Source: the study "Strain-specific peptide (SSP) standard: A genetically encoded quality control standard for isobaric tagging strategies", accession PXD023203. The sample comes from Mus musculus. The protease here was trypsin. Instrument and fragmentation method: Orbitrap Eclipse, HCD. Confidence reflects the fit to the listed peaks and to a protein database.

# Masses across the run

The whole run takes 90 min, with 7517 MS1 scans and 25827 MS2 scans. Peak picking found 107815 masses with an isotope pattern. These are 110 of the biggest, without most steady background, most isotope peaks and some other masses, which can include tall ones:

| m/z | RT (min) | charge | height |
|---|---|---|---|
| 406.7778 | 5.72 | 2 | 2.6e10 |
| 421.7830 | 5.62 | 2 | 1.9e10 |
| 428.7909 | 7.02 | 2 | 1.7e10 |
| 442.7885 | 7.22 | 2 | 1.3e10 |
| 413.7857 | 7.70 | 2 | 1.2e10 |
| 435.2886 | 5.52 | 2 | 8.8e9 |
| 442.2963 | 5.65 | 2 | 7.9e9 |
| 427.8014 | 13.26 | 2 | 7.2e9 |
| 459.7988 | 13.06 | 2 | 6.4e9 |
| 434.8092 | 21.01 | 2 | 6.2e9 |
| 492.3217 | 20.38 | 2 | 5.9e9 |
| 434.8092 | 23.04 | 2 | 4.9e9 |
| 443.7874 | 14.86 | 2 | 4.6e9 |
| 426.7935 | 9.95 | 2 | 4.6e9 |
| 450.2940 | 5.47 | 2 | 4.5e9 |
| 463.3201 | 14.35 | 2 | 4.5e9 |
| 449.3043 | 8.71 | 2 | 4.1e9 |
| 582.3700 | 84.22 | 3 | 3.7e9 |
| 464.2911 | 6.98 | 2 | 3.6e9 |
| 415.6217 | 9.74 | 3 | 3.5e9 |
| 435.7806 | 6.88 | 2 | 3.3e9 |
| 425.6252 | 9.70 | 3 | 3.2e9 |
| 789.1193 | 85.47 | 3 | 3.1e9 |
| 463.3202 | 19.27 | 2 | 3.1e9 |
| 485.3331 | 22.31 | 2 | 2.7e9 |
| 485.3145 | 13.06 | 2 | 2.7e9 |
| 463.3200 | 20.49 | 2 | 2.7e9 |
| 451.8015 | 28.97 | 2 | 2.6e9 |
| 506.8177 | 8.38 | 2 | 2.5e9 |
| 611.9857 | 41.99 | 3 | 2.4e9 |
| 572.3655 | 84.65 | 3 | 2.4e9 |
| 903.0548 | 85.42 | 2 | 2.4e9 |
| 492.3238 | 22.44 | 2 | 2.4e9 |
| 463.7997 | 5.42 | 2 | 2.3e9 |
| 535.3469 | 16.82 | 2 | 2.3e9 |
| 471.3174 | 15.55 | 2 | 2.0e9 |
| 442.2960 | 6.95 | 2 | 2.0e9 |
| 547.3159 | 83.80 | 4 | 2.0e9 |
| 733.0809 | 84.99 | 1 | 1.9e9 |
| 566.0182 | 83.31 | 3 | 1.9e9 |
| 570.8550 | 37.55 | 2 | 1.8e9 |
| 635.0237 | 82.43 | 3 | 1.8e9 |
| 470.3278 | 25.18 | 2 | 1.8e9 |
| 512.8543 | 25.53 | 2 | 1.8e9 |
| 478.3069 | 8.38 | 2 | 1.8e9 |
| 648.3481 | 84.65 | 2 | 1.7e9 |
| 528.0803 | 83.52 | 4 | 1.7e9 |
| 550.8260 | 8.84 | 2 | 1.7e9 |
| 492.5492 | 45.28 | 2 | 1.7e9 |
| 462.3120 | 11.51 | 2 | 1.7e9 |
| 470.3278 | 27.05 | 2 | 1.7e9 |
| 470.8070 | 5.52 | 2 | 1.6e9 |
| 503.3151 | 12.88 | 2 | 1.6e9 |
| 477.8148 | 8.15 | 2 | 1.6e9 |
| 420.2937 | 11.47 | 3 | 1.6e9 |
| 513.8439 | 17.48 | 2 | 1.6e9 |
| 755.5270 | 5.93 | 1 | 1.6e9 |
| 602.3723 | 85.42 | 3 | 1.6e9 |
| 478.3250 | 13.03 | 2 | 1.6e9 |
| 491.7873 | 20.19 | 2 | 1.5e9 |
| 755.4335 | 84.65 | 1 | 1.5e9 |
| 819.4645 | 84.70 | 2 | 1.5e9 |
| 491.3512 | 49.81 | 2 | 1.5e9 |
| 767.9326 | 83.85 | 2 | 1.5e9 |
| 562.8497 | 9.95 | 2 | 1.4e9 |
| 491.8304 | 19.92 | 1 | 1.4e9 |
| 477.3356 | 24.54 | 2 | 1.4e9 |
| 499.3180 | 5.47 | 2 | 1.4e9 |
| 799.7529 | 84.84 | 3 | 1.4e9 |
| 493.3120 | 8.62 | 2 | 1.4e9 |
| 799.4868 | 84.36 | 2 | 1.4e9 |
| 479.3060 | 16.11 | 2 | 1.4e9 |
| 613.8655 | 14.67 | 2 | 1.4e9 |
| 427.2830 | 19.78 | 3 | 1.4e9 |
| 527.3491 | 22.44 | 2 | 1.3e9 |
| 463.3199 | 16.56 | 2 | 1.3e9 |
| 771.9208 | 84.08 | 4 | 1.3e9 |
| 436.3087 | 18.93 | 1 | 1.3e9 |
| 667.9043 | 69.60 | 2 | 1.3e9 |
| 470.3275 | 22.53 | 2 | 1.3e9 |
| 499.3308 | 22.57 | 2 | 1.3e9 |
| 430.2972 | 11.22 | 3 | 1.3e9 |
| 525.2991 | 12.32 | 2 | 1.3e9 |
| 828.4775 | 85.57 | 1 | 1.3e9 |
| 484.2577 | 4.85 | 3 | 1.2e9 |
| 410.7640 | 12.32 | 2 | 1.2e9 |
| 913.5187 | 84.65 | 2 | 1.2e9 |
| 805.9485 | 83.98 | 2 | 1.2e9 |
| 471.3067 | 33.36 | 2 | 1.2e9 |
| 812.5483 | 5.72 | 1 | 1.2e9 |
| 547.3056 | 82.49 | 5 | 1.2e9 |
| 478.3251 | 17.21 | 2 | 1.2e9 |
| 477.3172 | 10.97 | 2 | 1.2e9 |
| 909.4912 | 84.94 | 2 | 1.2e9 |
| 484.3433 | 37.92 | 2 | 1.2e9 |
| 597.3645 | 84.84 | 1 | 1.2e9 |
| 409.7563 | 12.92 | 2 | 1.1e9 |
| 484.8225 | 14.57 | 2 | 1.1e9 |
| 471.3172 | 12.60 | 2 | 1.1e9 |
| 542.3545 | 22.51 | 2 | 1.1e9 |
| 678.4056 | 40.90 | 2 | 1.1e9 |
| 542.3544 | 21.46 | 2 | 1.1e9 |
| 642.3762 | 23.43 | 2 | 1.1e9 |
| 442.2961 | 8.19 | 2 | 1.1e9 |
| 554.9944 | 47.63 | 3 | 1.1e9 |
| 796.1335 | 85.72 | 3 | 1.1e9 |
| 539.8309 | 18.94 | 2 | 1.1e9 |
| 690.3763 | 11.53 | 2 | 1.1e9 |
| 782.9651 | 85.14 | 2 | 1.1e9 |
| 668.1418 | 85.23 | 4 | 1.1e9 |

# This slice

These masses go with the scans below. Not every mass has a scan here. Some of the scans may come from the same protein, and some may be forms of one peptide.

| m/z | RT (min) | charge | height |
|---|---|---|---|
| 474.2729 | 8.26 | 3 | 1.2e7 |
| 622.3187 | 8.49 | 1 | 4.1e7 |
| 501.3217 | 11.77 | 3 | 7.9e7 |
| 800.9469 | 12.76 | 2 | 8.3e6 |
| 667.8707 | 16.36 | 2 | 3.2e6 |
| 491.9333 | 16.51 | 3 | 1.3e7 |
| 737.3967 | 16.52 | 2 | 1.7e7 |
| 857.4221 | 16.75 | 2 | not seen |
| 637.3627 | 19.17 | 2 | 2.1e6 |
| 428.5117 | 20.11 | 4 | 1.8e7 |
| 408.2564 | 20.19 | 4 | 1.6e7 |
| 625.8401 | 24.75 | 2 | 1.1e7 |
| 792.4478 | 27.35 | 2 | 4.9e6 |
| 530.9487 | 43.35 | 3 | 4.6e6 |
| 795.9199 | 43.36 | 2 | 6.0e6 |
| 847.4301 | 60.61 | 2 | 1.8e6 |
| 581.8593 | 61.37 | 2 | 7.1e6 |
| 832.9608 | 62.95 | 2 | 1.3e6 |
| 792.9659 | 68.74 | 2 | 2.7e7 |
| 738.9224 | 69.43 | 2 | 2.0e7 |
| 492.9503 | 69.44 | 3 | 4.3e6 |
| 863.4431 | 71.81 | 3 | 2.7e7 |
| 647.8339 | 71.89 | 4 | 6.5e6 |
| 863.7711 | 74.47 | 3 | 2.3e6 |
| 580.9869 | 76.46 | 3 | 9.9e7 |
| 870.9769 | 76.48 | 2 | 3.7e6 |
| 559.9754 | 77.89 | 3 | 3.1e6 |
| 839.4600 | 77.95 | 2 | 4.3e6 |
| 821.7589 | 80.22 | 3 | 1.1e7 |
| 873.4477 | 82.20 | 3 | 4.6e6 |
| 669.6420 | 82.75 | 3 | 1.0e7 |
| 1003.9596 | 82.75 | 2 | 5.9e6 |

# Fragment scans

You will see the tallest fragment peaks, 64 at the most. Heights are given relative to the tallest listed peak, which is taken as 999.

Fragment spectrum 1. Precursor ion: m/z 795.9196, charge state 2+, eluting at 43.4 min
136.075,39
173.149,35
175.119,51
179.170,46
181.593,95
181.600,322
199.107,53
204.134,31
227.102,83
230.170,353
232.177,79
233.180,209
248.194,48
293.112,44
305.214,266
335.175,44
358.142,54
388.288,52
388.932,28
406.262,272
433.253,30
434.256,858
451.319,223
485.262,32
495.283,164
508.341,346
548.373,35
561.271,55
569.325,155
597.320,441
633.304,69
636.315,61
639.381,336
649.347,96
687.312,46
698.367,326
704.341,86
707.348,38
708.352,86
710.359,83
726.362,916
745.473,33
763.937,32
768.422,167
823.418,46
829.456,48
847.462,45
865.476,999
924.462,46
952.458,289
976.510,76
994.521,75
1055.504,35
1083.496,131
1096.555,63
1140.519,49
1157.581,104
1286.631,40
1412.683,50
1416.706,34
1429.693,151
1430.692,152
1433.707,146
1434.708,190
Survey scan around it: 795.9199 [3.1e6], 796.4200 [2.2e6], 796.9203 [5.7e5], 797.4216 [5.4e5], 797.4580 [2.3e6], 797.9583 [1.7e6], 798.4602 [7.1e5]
Fragment ions: 451.319 [y1 +K(+304.21)], 508.341 [y2 +G], 639.381 [y3 +M], 768.422 [y4 +E], 865.476 [y5 +P], 994.521 [y6 +E], 1157.581 [y7 +Y], 434.256 [b1 +(+304.21)-E], 597.320 [b2 +Y], 726.362 [b3 +E], 823.418 [b4 +P], 952.458 [b5 +E], 1083.496 [b6 +M], 1140.519 [b7 +G], 847.462 [y5-H2O], 976.510 [y6-H2O], 708.352 [b3-H2O], 406.262 [a1], 569.325 [a2], 698.367 [a3], 924.462 [a5], 1055.504 [a6], 199.107 [internal EP-CO], 227.102 [internal EP], 293.112 [internal YE], 358.142 [internal PEM], 136.075 [imm(Y)], 305.214 [intact tag]
Call: (+304.21)-EYEPEMGK(+304.21)
Match confidence: 99%

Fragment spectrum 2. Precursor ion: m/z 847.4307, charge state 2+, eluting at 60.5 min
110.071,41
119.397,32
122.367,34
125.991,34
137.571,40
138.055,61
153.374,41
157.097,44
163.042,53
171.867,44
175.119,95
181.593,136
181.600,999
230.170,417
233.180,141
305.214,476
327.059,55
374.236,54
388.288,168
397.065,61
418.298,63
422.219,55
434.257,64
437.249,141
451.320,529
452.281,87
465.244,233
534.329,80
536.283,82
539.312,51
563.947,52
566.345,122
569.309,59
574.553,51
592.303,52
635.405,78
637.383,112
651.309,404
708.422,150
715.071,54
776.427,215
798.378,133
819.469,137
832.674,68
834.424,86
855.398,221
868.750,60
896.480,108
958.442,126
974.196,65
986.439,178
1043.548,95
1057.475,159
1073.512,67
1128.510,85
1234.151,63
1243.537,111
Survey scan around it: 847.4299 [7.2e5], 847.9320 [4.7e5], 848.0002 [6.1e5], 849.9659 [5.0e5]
Fragment ions: 451.320 [y1 +K(+304.21)], 566.345 [y2 +D], 637.383 [y3 +A], 708.422 [y4 +A], 896.480 [y6 +GM], 1043.548 [y7 +F], 465.244 [b1 +(+304.21)-C(+57.02)], 536.283 [b2 +A], 651.309 [b3 +D], 798.378 [b4 +F], 855.398 [b5 +G], 986.439 [b6 +M], 1057.475 [b7 +A], 1128.510 [b8 +A], 1243.537 [b9 +D], 437.249 [a1], 958.442 [a6], 305.214 [intact tag]
Call: (+304.21)-C(+57.02)ADFGMAADK(+304.21)
Match confidence: 99%

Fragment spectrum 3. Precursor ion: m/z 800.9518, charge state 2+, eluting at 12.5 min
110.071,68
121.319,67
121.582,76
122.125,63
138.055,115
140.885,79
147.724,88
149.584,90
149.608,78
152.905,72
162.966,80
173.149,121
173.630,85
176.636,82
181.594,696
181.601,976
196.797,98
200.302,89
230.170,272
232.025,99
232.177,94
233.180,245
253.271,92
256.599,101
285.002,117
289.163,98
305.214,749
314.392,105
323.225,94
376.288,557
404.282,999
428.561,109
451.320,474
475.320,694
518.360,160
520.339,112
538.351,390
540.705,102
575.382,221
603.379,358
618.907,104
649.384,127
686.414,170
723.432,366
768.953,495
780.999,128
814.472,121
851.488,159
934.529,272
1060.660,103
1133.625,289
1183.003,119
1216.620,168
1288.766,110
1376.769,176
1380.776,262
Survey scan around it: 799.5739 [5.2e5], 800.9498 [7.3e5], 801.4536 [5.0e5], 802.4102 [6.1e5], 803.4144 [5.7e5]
Fragment ions: 451.320 [y1 +K(+304.21)], 538.351 [y2 +S], 723.432 [y4 +GQ], 851.488 [y5 +Q], 404.282 [b1 +(+304.21)-V], 475.320 [b2 +A], 603.379 [b3 +Q], 520.339 [y2-H2O], 649.384 [y3-NH3], 934.529 [y6-CH4SO], 1133.625 [y8-CH4SO], 686.414 [b4-CH4SO], 814.472 [b5-CH4SO], 376.288 [a1], 575.382 [a3], 768.953 [precursor-CH4SO(2+)], 305.214 [intact tag]
Call: (+304.21)-VAQM(+15.99)QGQSK(+304.21)
Match confidence: 99%

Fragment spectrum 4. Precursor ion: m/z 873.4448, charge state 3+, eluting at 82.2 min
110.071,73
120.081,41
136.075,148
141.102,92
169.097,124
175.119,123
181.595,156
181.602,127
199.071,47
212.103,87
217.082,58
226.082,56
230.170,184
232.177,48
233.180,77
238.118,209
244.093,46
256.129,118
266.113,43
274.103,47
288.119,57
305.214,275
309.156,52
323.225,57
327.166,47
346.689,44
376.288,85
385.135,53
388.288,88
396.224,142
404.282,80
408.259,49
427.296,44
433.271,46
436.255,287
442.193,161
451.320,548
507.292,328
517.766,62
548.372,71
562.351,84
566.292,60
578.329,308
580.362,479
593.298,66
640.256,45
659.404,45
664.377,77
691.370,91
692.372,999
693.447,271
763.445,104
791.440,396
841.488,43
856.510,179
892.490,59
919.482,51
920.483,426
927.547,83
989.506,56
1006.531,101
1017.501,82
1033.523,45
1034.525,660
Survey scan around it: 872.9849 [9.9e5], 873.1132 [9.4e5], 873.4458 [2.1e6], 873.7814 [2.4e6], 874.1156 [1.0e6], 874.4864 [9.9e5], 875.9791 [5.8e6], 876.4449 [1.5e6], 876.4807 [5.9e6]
Fragment ions: 451.320 [y1 +K(+304.21)], 580.362 [y2 +E], 693.447 [y3 +I], 856.510 [y4 +Y], 927.547 [y5 +A], 436.255 [b1 +(+304.21)-M], 507.292 [b2 +A], 578.329 [b3 +A], 692.372 [b4 +N], 791.440 [b5 +V], 920.483 [b6 +E], 1034.525 [b7 +N], 562.351 [y2-H2O], 1017.501 [b7-NH3], 408.259 [a1], 664.377 [a4], 763.445 [a5], 892.490 [a6], 1006.531 [a7], 141.102 [internal PA-CO], 169.097 [internal PA], 199.071 [internal SE-H2O], 212.103 [internal NP], 217.082 [internal SE], 226.082 [internal EN-H2O], 238.118 [internal PAS-H2O], 244.093 [internal EN], 256.129 [internal PAS], 274.103 [internal SAD], 288.119 [internal SEA], 327.166 [internal PASA], 442.193 [internal PASAD], 136.075 [imm(Y)], 305.214 [intact tag]
Call: (+304.21)-MAANVENPASADSEAYIEK(+304.21)
Match confidence: 99%

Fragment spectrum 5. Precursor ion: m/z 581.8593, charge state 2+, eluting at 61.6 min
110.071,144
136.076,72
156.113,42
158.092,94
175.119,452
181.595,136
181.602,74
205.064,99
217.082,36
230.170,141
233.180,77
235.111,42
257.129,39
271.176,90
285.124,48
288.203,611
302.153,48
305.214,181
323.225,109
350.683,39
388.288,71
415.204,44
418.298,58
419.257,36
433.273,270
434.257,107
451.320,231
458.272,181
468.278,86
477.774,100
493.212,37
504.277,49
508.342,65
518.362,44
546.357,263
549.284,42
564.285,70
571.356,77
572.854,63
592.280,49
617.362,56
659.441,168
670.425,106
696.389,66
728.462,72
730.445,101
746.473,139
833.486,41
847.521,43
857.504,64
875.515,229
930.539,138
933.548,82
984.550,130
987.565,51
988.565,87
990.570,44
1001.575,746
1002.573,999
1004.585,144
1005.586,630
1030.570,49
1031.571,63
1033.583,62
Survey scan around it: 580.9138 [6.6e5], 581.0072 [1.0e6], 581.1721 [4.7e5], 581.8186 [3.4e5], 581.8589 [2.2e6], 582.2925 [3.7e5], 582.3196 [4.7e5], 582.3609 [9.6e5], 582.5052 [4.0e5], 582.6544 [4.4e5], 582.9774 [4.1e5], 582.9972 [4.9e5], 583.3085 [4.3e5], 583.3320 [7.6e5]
Fragment ions: 175.119 [y1 +R], 288.203 [y2 +L], 504.277 [y4 +SE], 617.362 [y5 +I], 730.445 [y6 +I], 433.273 [b1 +(+304.21)-Q], 546.357 [b2 +I], 659.441 [b3 +I], 746.473 [b4 +S], 875.515 [b5 +E], 158.092 [y1-NH3], 271.176 [y2-NH3], 728.462 [b4-H2O], 857.504 [b5-H2O], 518.362 [a2], 847.521 [a5], 572.854 [precursor-H2O(2+)], 305.214 [intact tag]
Call: (+304.21)-QIISELR
Match confidence: 99%

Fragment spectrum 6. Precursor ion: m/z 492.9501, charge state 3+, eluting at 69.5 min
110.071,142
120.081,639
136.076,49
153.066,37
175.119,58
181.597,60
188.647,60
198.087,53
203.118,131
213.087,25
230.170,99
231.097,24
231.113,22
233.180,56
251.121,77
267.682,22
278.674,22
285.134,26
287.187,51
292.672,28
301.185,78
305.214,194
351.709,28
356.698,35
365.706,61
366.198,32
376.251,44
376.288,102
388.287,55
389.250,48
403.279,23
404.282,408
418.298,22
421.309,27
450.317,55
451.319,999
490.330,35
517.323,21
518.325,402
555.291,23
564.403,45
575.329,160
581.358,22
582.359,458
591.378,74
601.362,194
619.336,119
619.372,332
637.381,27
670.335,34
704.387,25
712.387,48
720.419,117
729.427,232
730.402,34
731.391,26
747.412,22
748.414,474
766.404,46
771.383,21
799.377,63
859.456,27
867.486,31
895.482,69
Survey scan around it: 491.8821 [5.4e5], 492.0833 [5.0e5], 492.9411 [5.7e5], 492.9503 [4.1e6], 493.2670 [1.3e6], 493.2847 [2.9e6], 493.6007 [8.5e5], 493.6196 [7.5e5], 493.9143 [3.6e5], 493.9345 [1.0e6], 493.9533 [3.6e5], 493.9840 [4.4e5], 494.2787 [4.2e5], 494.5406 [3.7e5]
Fragment ions: 451.319 [y1 +K(+304.21)], 582.359 [y2 +M], 729.427 [y3 +F], 404.282 [b1 +(+304.21)-V], 518.325 [b2 +N], 619.372 [b3 +T], 748.414 [b4 +E], 895.482 [b5 +F], 601.362 [b3-H2O], 730.402 [b4-H2O], 731.391 [b4-NH3], 376.288 [a1], 490.330 [a2], 591.378 [a3], 720.419 [a4], 867.486 [a5], 213.087 [internal TE-H2O], 231.097 [internal TE], 120.081 [imm(F)], 305.214 [intact tag]
Call: (+304.21)-VNTEFMK(+304.21)
Match confidence: 99%
Further peaks fit a co-eluting peptide: (+304.21)-AQDFHWLTR (3+, m/z 493.27): 175.119 [y1], 389.250 [y3], 575.329 [y4], 619.336 [b3], 712.387 [y5], 766.404 [b4], 859.456 [y6]

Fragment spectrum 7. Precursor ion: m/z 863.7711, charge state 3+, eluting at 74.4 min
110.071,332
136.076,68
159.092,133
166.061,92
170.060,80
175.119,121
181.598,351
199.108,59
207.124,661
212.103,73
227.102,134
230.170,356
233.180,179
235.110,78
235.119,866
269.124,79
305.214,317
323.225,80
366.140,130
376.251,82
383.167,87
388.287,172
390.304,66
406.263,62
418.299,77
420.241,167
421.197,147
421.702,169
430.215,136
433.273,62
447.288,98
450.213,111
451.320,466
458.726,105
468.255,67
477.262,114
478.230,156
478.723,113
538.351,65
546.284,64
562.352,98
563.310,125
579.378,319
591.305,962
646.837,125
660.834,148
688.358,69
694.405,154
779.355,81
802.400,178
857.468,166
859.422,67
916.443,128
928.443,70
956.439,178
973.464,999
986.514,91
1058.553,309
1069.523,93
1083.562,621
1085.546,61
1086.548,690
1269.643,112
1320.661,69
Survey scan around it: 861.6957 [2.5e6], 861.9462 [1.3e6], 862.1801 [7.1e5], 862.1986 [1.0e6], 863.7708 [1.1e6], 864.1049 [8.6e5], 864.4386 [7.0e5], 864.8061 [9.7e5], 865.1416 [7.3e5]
Fragment ions: 451.320 [y1 +K(+304.21)], 579.378 [y2 +Q], 694.405 [y3 +D], 857.468 [y4 +Y], 986.514 [y5 +E], 1083.562 [y6 +P], 1269.643 [y7 +W], 420.241 [b1 +(+304.21)-N(+0.98)], 477.262 [b2 +G], 591.305 [b3 +N], 688.358 [b4 +P], 802.400 [b5 +N], 859.422 [b6 +G], 916.443 [b7 +G], 973.464 [b8 +G], 1086.548 [b9 +L], 1320.661 [b11 +PH], 660.834 [b11(2+)], 562.352 [y2-NH3], 956.439 [b8-NH3], 1069.523 [b9-NH3], 563.310 [a3], 1058.553 [a9], 199.108 [internal PE-CO], 207.124 [internal PH-CO], 212.103 [internal NP], 227.102 [internal PE], 235.119 [internal PH], 269.124 [internal GNP], 383.167 [internal GNPN], 421.197 [internal PHW], 110.071 [imm(H)], 136.076 [imm(Y)], 159.092 [imm(W)], 305.214 [intact tag]
Call: (+304.21)-N(+0.98)GNPNGGGLPHWPEYDQK(+304.21)
Match confidence: 99%

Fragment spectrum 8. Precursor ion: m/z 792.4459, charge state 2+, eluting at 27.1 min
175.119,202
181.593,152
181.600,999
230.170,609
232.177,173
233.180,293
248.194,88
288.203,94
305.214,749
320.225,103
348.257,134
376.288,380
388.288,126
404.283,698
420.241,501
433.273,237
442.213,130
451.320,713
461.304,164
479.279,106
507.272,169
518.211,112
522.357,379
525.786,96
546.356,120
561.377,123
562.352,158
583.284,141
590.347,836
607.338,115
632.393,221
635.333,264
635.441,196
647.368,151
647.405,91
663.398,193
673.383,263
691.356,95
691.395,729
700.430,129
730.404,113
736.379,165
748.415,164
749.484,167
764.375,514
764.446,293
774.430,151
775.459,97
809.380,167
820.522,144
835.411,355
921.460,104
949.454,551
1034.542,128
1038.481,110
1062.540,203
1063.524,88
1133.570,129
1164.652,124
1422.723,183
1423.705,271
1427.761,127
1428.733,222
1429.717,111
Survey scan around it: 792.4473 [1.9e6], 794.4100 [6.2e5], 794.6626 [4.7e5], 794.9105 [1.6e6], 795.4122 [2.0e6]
Fragment ions: 451.320 [y1 +K(+304.21)], 522.357 [y2 +A], 635.441 [y3 +L], 749.484 [y4 +N], 820.522 [y5 +A], 1164.652 [y8 +SQE], 420.241 [b1 +(+304.21)-D], 507.272 [b2 +S], 635.333 [b3 +Q], 764.375 [b4 +E], 835.411 [b5 +A], 949.454 [b6 +N], 1062.540 [b7 +L], 1133.570 [b8 +A], 479.279 [a2], 607.338 [a3], 736.379 [a4], 921.460 [a6], 1034.542 [a7], 305.214 [intact tag]
Call: (+304.21)-DSQEANLAK(+304.21)
Match confidence: 99%
Further peaks fit a co-eluting peptide: (+304.21)-QLTQPETSYGR (2+, m/z 792.42): 175.119 [y1], 546.356 [b2], 583.284 [y5], 647.405 [b3], 775.459 [b4], 809.380 [y7], 1038.481 [y9]

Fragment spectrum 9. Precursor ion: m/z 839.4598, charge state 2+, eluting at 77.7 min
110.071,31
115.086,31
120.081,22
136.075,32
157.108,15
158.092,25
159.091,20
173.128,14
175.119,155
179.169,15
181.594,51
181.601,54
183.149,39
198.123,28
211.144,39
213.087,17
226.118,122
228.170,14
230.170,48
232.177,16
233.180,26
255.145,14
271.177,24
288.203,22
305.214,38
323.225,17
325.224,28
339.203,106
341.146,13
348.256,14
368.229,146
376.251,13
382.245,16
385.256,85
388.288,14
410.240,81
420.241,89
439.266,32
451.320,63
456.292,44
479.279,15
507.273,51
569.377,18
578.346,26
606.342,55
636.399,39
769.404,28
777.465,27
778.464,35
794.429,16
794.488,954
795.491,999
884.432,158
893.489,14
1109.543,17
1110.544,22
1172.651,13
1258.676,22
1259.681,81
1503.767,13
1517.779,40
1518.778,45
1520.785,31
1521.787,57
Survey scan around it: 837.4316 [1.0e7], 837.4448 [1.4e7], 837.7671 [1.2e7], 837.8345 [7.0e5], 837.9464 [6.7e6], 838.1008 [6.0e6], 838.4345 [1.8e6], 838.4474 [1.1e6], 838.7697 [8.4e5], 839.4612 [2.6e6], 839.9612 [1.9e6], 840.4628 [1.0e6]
Fragment ions: 175.119 [y1 +R], 288.203 [y2 +L], 385.256 [y3 +P], 456.292 [y4 +A], 569.377 [y5 +L], 794.488 [y7 +PQ], 1258.676 [y11], 420.241 [b1 +(+304.21)-D], 507.273 [b2 +S], 606.342 [b3 +V], 769.404 [b4 +Y], 884.432 [b5 +D], 1109.543 [b7 +PQ], 157.108 [y1-H2O], 158.092 [y1-NH3], 271.177 [y2-NH3], 368.229 [y3-NH3], 439.266 [y4-NH3], 777.465 [y7-NH3], 479.279 [a2], 578.346 [a3], 183.149 [internal PL-CO], 198.123 [internal PQ-CO], 211.144 [internal PL], 213.087 [internal DP], 226.118 [internal PQ], 339.203 [internal PQL], 341.146 [internal DPQ], 410.240 [internal PQLA], 136.075 [imm(Y)], 305.214 [intact tag], 1110.544 [b7 13C]
Call: (+304.21)-DSVYDPQLAPLR
Match confidence: 99%

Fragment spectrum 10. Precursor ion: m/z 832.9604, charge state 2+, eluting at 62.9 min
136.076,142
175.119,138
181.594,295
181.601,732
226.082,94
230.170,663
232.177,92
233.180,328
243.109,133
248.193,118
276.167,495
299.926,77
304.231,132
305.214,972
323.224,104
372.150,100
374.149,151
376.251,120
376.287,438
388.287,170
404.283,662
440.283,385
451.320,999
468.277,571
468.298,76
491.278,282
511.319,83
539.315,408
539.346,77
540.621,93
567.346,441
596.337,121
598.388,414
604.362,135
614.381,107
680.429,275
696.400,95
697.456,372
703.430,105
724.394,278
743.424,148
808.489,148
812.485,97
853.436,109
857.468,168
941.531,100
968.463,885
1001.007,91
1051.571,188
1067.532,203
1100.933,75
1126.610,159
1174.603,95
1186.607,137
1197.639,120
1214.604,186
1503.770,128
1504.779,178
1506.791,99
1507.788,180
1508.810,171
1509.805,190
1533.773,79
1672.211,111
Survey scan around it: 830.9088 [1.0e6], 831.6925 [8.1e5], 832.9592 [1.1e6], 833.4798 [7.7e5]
Fragment ions: 451.320 [y1 +K(+304.21)], 598.388 [y2 +F], 697.456 [y3 +V], 812.485 [y4 +D], 941.531 [y5 +E], 1126.610 [y7 +GQ], 1197.639 [y8 +A], 468.277 [b1 +(+304.21)-Y], 539.315 [b2 +A], 596.337 [b3 +G], 724.394 [b4 +Q], 853.436 [b5 +E], 968.463 [b6 +D], 1067.532 [b7 +V], 1214.604 [b8 +F], 680.429 [y3-NH3], 1051.571 [y6-H2O], 440.283 [a1], 511.319 [a2], 696.400 [a4], 1186.607 [a8], 136.076 [imm(Y)], 305.214 [intact tag]
Call: (+304.21)-YAGQEDVFK(+304.21)
Match confidence: 99%

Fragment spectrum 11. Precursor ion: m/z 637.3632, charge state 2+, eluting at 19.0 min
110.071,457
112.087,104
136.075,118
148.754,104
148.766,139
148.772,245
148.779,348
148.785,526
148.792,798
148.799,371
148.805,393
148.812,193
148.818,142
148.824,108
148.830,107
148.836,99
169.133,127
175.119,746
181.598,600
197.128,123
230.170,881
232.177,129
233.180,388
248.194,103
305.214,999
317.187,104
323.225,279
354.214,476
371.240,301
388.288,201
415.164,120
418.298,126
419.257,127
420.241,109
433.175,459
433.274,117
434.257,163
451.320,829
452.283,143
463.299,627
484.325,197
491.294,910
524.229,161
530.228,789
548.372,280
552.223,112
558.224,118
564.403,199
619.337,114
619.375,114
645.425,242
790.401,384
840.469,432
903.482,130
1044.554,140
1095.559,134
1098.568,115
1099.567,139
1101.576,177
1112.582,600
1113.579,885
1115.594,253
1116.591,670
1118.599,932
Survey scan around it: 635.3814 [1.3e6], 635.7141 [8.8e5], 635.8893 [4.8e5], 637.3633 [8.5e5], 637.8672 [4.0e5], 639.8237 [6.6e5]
Fragment ions: 175.119 [y1 +R], 371.240 [y3 +PV], 484.325 [y4 +L], 840.469 [y8], 434.257 [b1 +(+304.21)-E], 619.337 [b3 +GQ], 790.401 [b5 +GN], 903.482 [b6 +L], 354.214 [y3-NH3], 112.087 [imm(R-NH3)], 305.214 [intact tag]
Call: (+304.21)-EGQGNLPVR
Match confidence: 90%

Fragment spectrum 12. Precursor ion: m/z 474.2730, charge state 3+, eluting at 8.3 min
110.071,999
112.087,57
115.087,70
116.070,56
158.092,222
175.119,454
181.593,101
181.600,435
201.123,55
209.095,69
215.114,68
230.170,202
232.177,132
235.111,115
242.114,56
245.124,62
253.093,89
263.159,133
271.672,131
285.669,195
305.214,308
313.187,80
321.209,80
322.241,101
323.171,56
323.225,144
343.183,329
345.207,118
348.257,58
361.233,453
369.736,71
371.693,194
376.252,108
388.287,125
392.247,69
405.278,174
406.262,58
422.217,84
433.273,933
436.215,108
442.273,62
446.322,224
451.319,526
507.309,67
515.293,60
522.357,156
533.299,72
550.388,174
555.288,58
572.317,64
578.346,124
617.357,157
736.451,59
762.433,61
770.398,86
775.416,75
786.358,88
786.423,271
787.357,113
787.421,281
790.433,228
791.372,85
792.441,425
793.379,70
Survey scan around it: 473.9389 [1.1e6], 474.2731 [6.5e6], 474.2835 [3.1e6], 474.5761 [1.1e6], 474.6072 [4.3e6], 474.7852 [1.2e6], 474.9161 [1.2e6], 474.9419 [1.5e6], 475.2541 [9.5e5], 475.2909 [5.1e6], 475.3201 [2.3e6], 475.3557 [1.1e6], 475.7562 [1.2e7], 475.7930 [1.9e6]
Fragment ions: 451.319 [y1 +K(+304.21)], 550.388 [y2 +V], 736.451 [y4 +GE], 433.273 [b1 +(+304.21)-Q], 285.669 [b2(2+) +H], 343.183 [b3(2+) +D], 371.693 [b4(2+) +G], 436.215 [b5(2+) +E], 405.278 [a1], 110.071 [imm(H)], 305.214 [intact tag]
Call: (+304.21)-QHDGEVK(+304.21)
Match confidence: 98%

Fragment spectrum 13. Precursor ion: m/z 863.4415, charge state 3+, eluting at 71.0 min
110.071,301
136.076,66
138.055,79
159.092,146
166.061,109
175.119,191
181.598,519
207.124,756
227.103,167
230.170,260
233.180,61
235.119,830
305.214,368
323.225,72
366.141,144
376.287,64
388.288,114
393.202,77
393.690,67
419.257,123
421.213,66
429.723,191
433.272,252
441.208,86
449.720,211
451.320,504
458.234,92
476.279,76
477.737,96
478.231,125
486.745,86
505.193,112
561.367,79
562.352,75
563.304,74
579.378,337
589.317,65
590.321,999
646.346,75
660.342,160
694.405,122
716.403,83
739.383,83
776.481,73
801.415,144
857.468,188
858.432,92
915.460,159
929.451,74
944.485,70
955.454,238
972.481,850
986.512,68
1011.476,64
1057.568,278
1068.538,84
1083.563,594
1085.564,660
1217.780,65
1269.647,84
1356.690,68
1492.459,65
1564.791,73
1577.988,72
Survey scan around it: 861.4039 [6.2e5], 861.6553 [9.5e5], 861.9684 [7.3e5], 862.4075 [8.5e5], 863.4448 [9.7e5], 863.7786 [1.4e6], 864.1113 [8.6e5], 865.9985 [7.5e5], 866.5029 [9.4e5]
Against scan 7, the neutral mass is about 0.99 Da lighter. The peaks in common include that scan's y1, y2, y3, y4, y5, y6 and y7. Shifted by that mass: scan 7's b1 to 419.257, b2 to 476.279, b3 to 590.321, b5 to 801.415, b6 to 858.432.
Fragment ions: 451.320 [y1 +K(+304.21)], 579.378 [y2 +Q], 694.405 [y3 +D], 857.468 [y4 +Y], 986.512 [y5 +E], 1083.563 [y6 +P], 1269.647 [y7 +W], 419.257 [b1 +(+304.21)-N], 476.279 [b2 +G], 590.321 [b3 +N], 801.415 [b5 +PN], 858.432 [b6 +G], 915.460 [b7 +G], 972.481 [b8 +G], 1085.564 [b9 +L], 660.342 [b11(2+) +PH], 561.367 [y2-H2O], 562.352 [y2-NH3], 955.454 [b8-NH3], 1068.538 [b9-NH3], 944.485 [a8], 1057.568 [a9], 207.124 [internal PH-CO], 227.103 [internal PE], 235.119 [internal PH], 505.193 [internal PEYD], 110.071 [imm(H)], 136.076 [imm(Y)], 159.092 [imm(W)], 305.214 [intact tag]
Call: (+304.21)-NGNPNGGGLPHWPEYDQK(+304.21)
Match confidence: 99%

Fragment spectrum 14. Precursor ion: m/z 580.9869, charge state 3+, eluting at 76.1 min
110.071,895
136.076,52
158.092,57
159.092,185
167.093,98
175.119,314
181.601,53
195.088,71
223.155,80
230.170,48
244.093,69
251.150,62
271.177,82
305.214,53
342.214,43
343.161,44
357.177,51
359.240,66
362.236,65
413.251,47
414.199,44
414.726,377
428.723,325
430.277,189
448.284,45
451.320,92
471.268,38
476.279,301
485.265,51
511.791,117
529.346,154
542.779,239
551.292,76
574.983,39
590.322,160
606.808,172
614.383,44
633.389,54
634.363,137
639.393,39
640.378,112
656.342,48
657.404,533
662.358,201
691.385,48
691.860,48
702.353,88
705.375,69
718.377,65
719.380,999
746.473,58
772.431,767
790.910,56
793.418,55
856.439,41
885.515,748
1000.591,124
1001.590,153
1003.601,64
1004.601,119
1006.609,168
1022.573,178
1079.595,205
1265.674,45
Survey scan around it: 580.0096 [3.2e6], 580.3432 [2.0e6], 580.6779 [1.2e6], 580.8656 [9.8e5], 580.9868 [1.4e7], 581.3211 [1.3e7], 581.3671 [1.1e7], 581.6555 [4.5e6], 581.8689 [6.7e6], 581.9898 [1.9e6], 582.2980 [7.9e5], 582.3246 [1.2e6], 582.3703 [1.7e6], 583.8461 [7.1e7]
Fragment ions: 175.119 [y1 +R], 359.240 [y3 +AL], 430.277 [y4 +A], 529.346 [y5 +V], 657.404 [y6 +Q], 772.431 [y7 +D], 885.515 [y8 +L], 1022.573 [y9 +H], 511.791 [y9(2+)], 1079.595 [y10 +G], 1265.674 [y11 +W], 362.236 [b1 +(+304.21)-G], 476.279 [b2 +N], 662.358 [b3 +W], 719.380 [b4 +G], 856.439 [b5 +H], 428.723 [b5(2+)], 485.265 [b6(2+) +L], 542.779 [b7(2+) +D], 606.808 [b8(2+) +Q], 656.342 [b9(2+) +V], 691.860 [b10(2+) +A], 158.092 [y1-NH3], 271.177 [y2-NH3], 342.214 [y3-NH3], 413.251 [y4-NH3], 640.378 [y6-NH3], 702.353 [b4-NH3], 718.377 [b11-H2O(2+)], 448.284 [a2], 634.363 [a3], 691.385 [a4], 574.983 [precursor-H2O(3+)], 167.093 [internal GH-CO], 195.088 [internal GH], 223.155 [internal HL-CO], 244.093 [internal DQ], 251.150 [internal HL], 343.161 [internal DQV], 357.177 [internal LDQ], 414.199 [internal DQVA], 110.071 [imm(H)], 159.092 [imm(W)], 305.214 [intact tag]
Call: (+304.21)-GNWGHLDQVAALR
Match confidence: 99%

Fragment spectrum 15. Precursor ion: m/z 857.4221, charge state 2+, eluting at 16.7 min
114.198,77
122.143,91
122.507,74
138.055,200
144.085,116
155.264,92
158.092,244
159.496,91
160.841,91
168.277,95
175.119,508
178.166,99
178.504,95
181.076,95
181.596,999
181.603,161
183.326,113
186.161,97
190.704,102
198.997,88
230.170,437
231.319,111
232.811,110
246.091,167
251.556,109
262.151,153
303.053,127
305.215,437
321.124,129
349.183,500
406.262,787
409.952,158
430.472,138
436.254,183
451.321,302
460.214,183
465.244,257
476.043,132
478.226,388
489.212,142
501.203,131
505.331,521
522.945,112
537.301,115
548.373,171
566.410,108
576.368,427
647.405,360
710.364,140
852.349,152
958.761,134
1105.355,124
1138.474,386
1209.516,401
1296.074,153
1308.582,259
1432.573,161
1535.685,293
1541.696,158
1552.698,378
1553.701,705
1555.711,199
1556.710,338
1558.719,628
Fragment ions: 175.119 [y1 +R], 262.151 [y2 +S], 349.183 [y3 +S], 478.226 [y4 +E], 852.349 [y7 +MNE], 1138.474 [y10 +ATN], 1209.516 [y11 +A], 1308.582 [y12 +V], 406.262 [b1 +(+304.21)-T], 505.331 [b2 +V], 576.368 [b3 +A], 647.405 [b4 +A], 158.092 [y1-NH3], 460.214 [y4-H2O], 548.373 [a3], 305.215 [intact tag]
Call: (+304.21)-TVAATNMNEESSR
Match confidence: 99%

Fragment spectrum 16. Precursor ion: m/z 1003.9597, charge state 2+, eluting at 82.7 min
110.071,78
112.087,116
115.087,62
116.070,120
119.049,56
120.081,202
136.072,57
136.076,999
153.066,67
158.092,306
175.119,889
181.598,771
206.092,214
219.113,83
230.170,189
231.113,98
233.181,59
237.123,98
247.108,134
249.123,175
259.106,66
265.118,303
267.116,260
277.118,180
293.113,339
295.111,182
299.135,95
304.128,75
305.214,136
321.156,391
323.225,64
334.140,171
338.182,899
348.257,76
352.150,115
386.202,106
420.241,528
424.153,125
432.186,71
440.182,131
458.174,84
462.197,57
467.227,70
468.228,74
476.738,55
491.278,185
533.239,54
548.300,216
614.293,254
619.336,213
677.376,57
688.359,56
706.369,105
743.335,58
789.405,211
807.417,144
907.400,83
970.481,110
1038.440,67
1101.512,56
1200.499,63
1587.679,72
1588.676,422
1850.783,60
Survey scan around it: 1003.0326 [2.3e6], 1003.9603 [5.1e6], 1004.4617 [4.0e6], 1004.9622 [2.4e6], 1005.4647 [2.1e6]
Fragment ions: 175.119 [y1 +R], 338.182 [y2 +Y], 467.227 [y3 +E], 614.293 [y4 +F], 743.335 [y5 +E], 1200.499 [y8 +YMY], 1587.679 [y13], 420.241 [b1 +(+304.21)-D], 491.278 [b2 +A], 548.300 [b3 +G], 619.336 [b4 +A], 706.369 [b5 +S], 807.417 [b6 +T], 970.481 [b7 +Y], 1101.512 [b8 +M], 158.092 [y1-NH3], 321.156 [y2-NH3], 688.359 [b5-H2O], 789.405 [b6-H2O], 237.123 [internal TY-CO], 247.108 [internal TY-H2O], 249.123 [internal EF-CO], 259.106 [internal EF-H2O], 265.118 [internal TY], 267.116 [internal YM-CO], 277.118 [internal EF], 293.113 [internal YE], 295.111 [internal YM], 334.140 [internal STY-H2O], 352.150 [internal STY], 424.153 [internal MYE], 440.182 [internal YEF], 458.174 [internal YMY], 112.087 [imm(R-NH3)], 120.081 [imm(F)], 136.076 [imm(Y)], 305.214 [intact tag]
Call: (+304.21)-DAGASTYMYEFEYR
Match confidence: 99%

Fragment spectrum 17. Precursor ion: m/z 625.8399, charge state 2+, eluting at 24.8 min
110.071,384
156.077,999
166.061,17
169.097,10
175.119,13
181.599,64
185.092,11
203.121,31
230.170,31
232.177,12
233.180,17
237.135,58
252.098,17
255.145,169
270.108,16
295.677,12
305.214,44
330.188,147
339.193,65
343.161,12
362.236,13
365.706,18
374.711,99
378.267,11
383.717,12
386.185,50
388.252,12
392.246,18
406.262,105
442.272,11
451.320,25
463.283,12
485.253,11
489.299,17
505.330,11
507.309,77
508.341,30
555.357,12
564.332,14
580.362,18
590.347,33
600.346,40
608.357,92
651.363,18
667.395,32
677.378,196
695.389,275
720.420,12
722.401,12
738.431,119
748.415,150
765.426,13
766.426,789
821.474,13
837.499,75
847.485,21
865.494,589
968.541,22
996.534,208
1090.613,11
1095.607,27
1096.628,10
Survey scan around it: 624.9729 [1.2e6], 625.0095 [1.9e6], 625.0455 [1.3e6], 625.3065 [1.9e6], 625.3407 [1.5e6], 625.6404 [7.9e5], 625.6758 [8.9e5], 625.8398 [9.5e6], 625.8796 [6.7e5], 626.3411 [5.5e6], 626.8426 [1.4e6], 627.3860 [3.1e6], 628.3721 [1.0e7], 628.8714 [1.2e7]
Fragment ions: 156.077 [y1 +H], 255.145 [y2 +V], 386.185 [y3 +M], 485.253 [y4 +V], 406.262 [b1 +(+304.21)-T], 507.309 [b2 +T], 608.357 [b3 +T], 695.389 [b4 +S], 766.426 [b5 +A], 865.494 [b6 +V], 996.534 [b7 +M], 1095.607 [b8 +V], 237.135 [y2-H2O], 489.299 [b2-H2O], 590.347 [b3-H2O], 677.378 [b4-H2O], 748.415 [b5-H2O], 847.485 [b6-H2O], 378.267 [a1], 580.362 [a3], 667.395 [a4], 738.431 [a5], 837.499 [a6], 968.541 [a7], 110.071 [imm(H)], 305.214 [intact tag]
Call: (+304.21)-TTTSAVMVH
Match confidence: 99%

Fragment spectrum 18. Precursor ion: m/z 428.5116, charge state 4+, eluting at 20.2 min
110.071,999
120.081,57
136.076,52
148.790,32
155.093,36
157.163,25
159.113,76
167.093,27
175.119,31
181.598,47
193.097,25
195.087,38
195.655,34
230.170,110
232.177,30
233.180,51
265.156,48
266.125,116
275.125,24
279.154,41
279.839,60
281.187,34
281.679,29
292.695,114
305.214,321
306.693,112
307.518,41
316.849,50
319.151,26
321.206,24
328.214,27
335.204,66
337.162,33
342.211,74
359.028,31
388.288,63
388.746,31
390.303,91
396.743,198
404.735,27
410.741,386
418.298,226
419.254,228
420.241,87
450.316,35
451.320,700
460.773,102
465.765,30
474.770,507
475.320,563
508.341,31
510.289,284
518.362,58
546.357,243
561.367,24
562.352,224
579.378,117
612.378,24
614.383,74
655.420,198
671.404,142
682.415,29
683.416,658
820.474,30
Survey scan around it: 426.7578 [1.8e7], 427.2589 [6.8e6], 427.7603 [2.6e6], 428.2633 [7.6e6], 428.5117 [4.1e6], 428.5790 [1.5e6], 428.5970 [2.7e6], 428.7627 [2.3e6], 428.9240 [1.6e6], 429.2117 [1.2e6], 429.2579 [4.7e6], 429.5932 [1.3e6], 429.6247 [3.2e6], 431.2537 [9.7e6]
Fragment ions: 451.320 [y1 +K(+304.21)], 579.378 [y2 +Q], 418.298 [b1 +(+304.21)-L], 475.320 [b2 +G], 546.357 [b3 +A], 683.416 [b4 +H], 342.211 [b4(2+)], 820.474 [b5 +H], 410.741 [b5(2+)], 474.770 [b6(2+) +Q], 316.849 [b6(3+)], 510.289 [b7(2+) +A], 561.367 [y2-H2O], 562.352 [y2-NH3], 281.679 [y2-NH3(2+)], 465.765 [b6-H2O(2+)], 390.303 [a1], 518.362 [a3], 655.420 [a4], 266.125 [internal HQ], 275.125 [internal HH], 337.162 [internal HQA], 110.071 [imm(H)], 305.214 [intact tag]
Call: (+304.21)-LGAHHQALQK(+304.21)
Match confidence: 99%

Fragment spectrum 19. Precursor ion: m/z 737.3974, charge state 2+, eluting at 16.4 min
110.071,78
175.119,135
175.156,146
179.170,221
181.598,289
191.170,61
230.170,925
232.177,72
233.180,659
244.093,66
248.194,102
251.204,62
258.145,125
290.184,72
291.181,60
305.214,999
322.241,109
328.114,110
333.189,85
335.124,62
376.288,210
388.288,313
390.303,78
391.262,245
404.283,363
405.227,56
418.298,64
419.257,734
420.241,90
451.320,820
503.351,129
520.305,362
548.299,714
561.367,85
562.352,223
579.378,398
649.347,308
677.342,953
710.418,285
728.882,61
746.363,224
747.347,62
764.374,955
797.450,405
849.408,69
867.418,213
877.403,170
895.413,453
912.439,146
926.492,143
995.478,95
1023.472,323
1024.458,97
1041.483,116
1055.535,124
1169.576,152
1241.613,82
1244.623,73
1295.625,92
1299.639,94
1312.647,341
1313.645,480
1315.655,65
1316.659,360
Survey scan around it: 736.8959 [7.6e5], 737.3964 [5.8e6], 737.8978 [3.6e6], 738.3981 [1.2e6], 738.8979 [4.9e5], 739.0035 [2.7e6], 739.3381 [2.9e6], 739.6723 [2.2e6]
Fragment ions: 451.320 [y1 +K(+304.21)], 579.378 [y2 +Q], 710.418 [y3 +M], 797.450 [y4 +S], 926.492 [y5 +E], 1055.535 [y6 +E], 419.257 [b1 +(+304.21)-N], 548.299 [b2 +E], 677.342 [b3 +E], 764.374 [b4 +S], 895.413 [b5 +M], 1023.472 [b6 +Q], 561.367 [y2-H2O], 562.352 [y2-NH3], 746.363 [b4-H2O], 747.347 [b4-NH3], 877.403 [b5-H2O], 391.262 [a1], 520.305 [a2], 649.347 [a3], 867.418 [a5], 995.478 [a6], 728.882 [precursor-NH3(2+)], 305.214 [intact tag]
Call: (+304.21)-NEESMQK(+304.21)
Match confidence: 99%

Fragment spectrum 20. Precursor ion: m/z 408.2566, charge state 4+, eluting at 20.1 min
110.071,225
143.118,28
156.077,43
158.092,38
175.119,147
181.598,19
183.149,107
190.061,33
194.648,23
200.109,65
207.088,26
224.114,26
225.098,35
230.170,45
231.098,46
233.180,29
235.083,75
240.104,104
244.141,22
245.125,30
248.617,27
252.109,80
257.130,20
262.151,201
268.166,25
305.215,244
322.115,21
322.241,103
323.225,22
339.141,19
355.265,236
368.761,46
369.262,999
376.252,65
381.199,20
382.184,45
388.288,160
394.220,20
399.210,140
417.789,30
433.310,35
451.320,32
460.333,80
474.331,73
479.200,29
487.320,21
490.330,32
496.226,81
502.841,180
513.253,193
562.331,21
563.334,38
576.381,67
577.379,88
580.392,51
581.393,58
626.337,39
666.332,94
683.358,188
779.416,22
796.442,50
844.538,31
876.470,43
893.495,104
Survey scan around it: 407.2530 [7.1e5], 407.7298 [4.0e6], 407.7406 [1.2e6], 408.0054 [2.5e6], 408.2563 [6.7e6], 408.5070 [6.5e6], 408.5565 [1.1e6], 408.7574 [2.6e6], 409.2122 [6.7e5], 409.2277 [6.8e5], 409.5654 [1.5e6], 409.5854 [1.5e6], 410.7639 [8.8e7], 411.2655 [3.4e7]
Fragment ions: 175.119 [y1 +R], 262.151 [y2 +S], 399.210 [y3 +H], 200.109 [y3(2+)], 513.253 [y4 +N], 257.130 [y4(2+)], 626.337 [y5 +L], 683.358 [y6 +G], 796.442 [y7 +I], 893.495 [y8 +P], 369.262 [b1(2+) +(+304.21)-K(+304.21)], 417.789 [b2(2+) +P], 474.331 [b3(2+) +I], 502.841 [b4(2+) +G], 158.092 [y1-NH3], 244.141 [y2-H2O], 245.125 [y2-NH3], 381.199 [y3-H2O], 382.184 [y3-NH3], 496.226 [y4-NH3], 248.617 [y4-NH3(2+)], 666.332 [y6-NH3], 779.416 [y7-NH3], 876.470 [y8-NH3], 207.088 [internal HS-H2O], 224.114 [internal NH-CO], 225.098 [internal HS], 252.109 [internal NH], 268.166 [internal PIG], 339.141 [internal NHS], 110.071 [imm(H)], 305.215 [intact tag]
Call: (+304.21)-K(+304.21)PIGLNHSR
Match confidence: 99%

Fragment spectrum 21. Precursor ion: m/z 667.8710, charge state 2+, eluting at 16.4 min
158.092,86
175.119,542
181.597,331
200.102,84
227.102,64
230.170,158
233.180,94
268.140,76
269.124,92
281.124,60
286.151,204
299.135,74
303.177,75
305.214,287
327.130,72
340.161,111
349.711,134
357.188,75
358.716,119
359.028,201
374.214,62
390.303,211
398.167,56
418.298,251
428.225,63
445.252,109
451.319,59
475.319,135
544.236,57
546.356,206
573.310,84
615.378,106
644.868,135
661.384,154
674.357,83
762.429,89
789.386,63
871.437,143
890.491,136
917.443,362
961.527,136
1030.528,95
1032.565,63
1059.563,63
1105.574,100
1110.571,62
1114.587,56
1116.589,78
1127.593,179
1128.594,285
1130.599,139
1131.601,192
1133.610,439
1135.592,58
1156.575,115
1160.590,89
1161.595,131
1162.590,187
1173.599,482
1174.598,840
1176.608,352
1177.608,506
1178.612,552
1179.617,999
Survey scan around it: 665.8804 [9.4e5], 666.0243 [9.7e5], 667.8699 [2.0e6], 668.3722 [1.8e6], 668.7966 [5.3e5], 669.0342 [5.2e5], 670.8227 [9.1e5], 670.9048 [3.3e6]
Fragment ions: 175.119 [y1 +R], 303.177 [y2 +Q], 374.214 [y3 +A], 445.252 [y4 +A], 573.310 [y5 +Q], 674.357 [y6 +T], 789.386 [y7 +S(+27.99)], 917.443 [y9 +GA], 418.298 [b1 +(+304.21)-I], 475.319 [b2 +G], 546.356 [b3 +A], 661.384 [b4 +S(+27.99)], 762.429 [b5 +T], 890.491 [b6 +Q], 961.527 [b7 +A], 1032.565 [b8 +A], 158.092 [y1-NH3], 286.151 [y2-NH3], 357.188 [y3-NH3], 428.225 [y4-NH3], 390.303 [a1], 305.214 [intact tag]
Call: (+304.21)-IGAS(+27.99)TQAAQR
Match confidence: 90%

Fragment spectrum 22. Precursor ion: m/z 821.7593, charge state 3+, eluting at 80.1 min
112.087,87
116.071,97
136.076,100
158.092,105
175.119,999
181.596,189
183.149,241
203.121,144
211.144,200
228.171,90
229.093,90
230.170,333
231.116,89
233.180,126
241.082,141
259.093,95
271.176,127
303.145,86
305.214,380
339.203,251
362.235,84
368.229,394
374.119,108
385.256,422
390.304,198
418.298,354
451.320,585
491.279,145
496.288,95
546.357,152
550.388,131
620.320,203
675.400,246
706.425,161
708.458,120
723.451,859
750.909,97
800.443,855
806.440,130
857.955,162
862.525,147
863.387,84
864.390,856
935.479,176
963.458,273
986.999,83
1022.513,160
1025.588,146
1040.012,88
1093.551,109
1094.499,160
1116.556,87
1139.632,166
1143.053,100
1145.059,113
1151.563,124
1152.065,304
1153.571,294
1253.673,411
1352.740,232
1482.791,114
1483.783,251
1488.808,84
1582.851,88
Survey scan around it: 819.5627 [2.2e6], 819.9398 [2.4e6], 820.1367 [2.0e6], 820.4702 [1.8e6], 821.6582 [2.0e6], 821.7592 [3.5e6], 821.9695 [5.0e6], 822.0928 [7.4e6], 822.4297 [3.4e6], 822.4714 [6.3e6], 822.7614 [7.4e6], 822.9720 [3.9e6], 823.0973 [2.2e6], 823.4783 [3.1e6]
Fragment ions: 175.119 [y1 +R], 385.256 [y3 +PL], 723.451 [y6 +PLQ], 750.909 [y12(2+)], 800.443 [y13(2+) +V], 857.955 [y14(2+) +D], 986.999 [y16(2+) +EE], 362.235 [b1 +(+304.21)-G], 491.279 [b2 +E], 620.320 [b3 +E], 864.390 [b5 +ED], 963.458 [b6 +V], 1094.499 [b7 +M], 1040.012 [b15(2+)], 158.092 [y1-NH3], 271.176 [y2-NH3], 368.229 [y3-NH3], 496.288 [y4-NH3], 706.425 [y6-NH3], 862.525 [y7-NH3], 1025.588 [y8-NH3], 1139.632 [y9-NH3], 1253.673 [y10-NH3], 1352.740 [y11-NH3], 1483.783 [y12-NH3], 1582.851 [y13-NH3], 183.149 [internal PL-CO], 203.121 [internal VM-CO], 211.144 [internal PL], 229.093 [internal NN], 231.116 [internal VM], 241.082 [internal EE-H2O], 259.093 [internal EE], 339.203 [internal PLQ], 374.119 [internal EED], 112.087 [imm(R-NH3)], 136.076 [imm(Y)], 305.214 [intact tag]
Call: (+304.21)-GEEEDVMVNNYRPLQPLR
Match confidence: 99%
Further peaks fit a co-eluting peptide: (+304.21)-LQEMESAVK(+304.21) (2+, m/z 821.97): 451.320 [y1], 546.357 [b2], 550.388 [y2], 675.400 [b3], 708.458 [y4], 806.440 [b4], 935.479 [b5], 1022.513 [b6], 1093.551 [b7]

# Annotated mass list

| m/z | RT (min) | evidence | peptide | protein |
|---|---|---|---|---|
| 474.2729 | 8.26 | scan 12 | (+304.21)-QHDGEVK(+304.21) | Kif13b |
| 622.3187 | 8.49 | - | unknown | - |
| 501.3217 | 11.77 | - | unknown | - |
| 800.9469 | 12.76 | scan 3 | (+304.21)-VAQM(+15.99)QGQSK(+304.21) | Cyp7b1 |
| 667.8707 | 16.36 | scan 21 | (+304.21)-IGAS(+27.99)TQAAQR | Ces1d |
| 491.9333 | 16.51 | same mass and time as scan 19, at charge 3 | (+304.21)-NEESMQK(+304.21) | Cyp7b1 |
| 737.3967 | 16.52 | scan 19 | (+304.21)-NEESMQK(+304.21) | Cyp7b1 |
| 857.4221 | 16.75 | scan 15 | (+304.21)-TVAATNMNEESSR | Kif13b |
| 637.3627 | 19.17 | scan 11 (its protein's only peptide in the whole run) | (+304.21)-EGQGNLPVR | Nae1 (rests on one peptide) |
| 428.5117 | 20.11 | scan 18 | (+304.21)-LGAHHQALQK(+304.21) | Ca5a |
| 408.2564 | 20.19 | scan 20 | (+304.21)-K(+304.21)PIGLNHSR | Cyp7b1 |
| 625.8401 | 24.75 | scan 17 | (+304.21)-TTTSAVMVH | Ces1d |
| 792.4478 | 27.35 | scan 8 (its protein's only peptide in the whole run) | (+304.21)-DSQEANLAK(+304.21) | Ebpl (rests on one peptide) |
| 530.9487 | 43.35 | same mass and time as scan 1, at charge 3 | (+304.21)-EYEPEMGK(+304.21) | Atp2a2 (or a close relative) |
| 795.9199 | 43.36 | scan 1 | (+304.21)-EYEPEMGK(+304.21) | Atp2a2 (or a close relative) |
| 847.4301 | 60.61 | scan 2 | (+304.21)-C(+57.02)ADFGMAADK(+304.21) | Pccb |
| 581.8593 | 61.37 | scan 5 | (+304.21)-QIISELR | Cyp7b1 |
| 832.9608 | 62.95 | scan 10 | (+304.21)-YAGQEDVFK(+304.21) | Kif13b |
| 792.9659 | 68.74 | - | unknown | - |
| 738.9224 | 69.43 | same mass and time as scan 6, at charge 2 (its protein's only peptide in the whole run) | (+304.21)-VNTEFMK(+304.21) | Tpp1 (rests on one peptide) |
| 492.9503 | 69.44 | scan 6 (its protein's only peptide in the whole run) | (+304.21)-VNTEFMK(+304.21) | Tpp1 (rests on one peptide) |
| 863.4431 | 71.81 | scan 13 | (+304.21)-NGNPNGGGLPHWPEYDQK(+304.21) | Ces1d |
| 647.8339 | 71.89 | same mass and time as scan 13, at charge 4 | (+304.21)-NGNPNGGGLPHWPEYDQK(+304.21) | Ces1d |
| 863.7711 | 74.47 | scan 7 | (+304.21)-N(+0.98)GNPNGGGLPHWPEYDQK(+304.21) | Ces1d |
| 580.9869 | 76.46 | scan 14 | (+304.21)-GNWGHLDQVAALR | Ces1d |
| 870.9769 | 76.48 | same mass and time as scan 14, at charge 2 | (+304.21)-GNWGHLDQVAALR | Ces1d |
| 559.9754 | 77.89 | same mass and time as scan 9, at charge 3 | (+304.21)-DSVYDPQLAPLR | Ca5a |
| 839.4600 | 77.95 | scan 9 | (+304.21)-DSVYDPQLAPLR | Ca5a |
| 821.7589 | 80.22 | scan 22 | (+304.21)-GEEEDVMVNNYRPLQPLR | Ca5a |
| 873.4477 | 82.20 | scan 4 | (+304.21)-MAANVENPASADSEAYIEK(+304.21) | Kif13b |
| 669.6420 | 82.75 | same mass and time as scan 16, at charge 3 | (+304.21)-DAGASTYMYEFEYR | Ces1d |
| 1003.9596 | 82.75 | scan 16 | (+304.21)-DAGASTYMYEFEYR | Ces1d |

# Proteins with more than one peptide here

- Scans 3, 5, 19 and 20: 4 peptides of Cytochrome P450 7B1 (Cyp7b1, Q60991). These scans cover residues 205-211, 235-241, 252-260 and 476-484 of its 507 residues.
- Scans 4, 10, 12 and 15: 4 peptides of Kinesin family member 13B (Kif13b, A0A286YCV9). These scans cover residues 73-81, 209-221, 1215-1221 and 1323-1341 of its 1847 residues.
- Scans 7, 13, 14, 16, 17 and 21: 5 peptides of Carboxylesterase 1D (Ces1d, Q8VCT4). These scans cover residues 187-199, 275-283, 437-450, 504-521 and 527-536 of its 565 residues.
- Scans 9, 18 and 22: 3 peptides of Carbonic anhydrase 5A, mitochondrial (Ca5a, P23589). These scans cover residues 67-78, 180-189 and 265-282 of its 299 residues.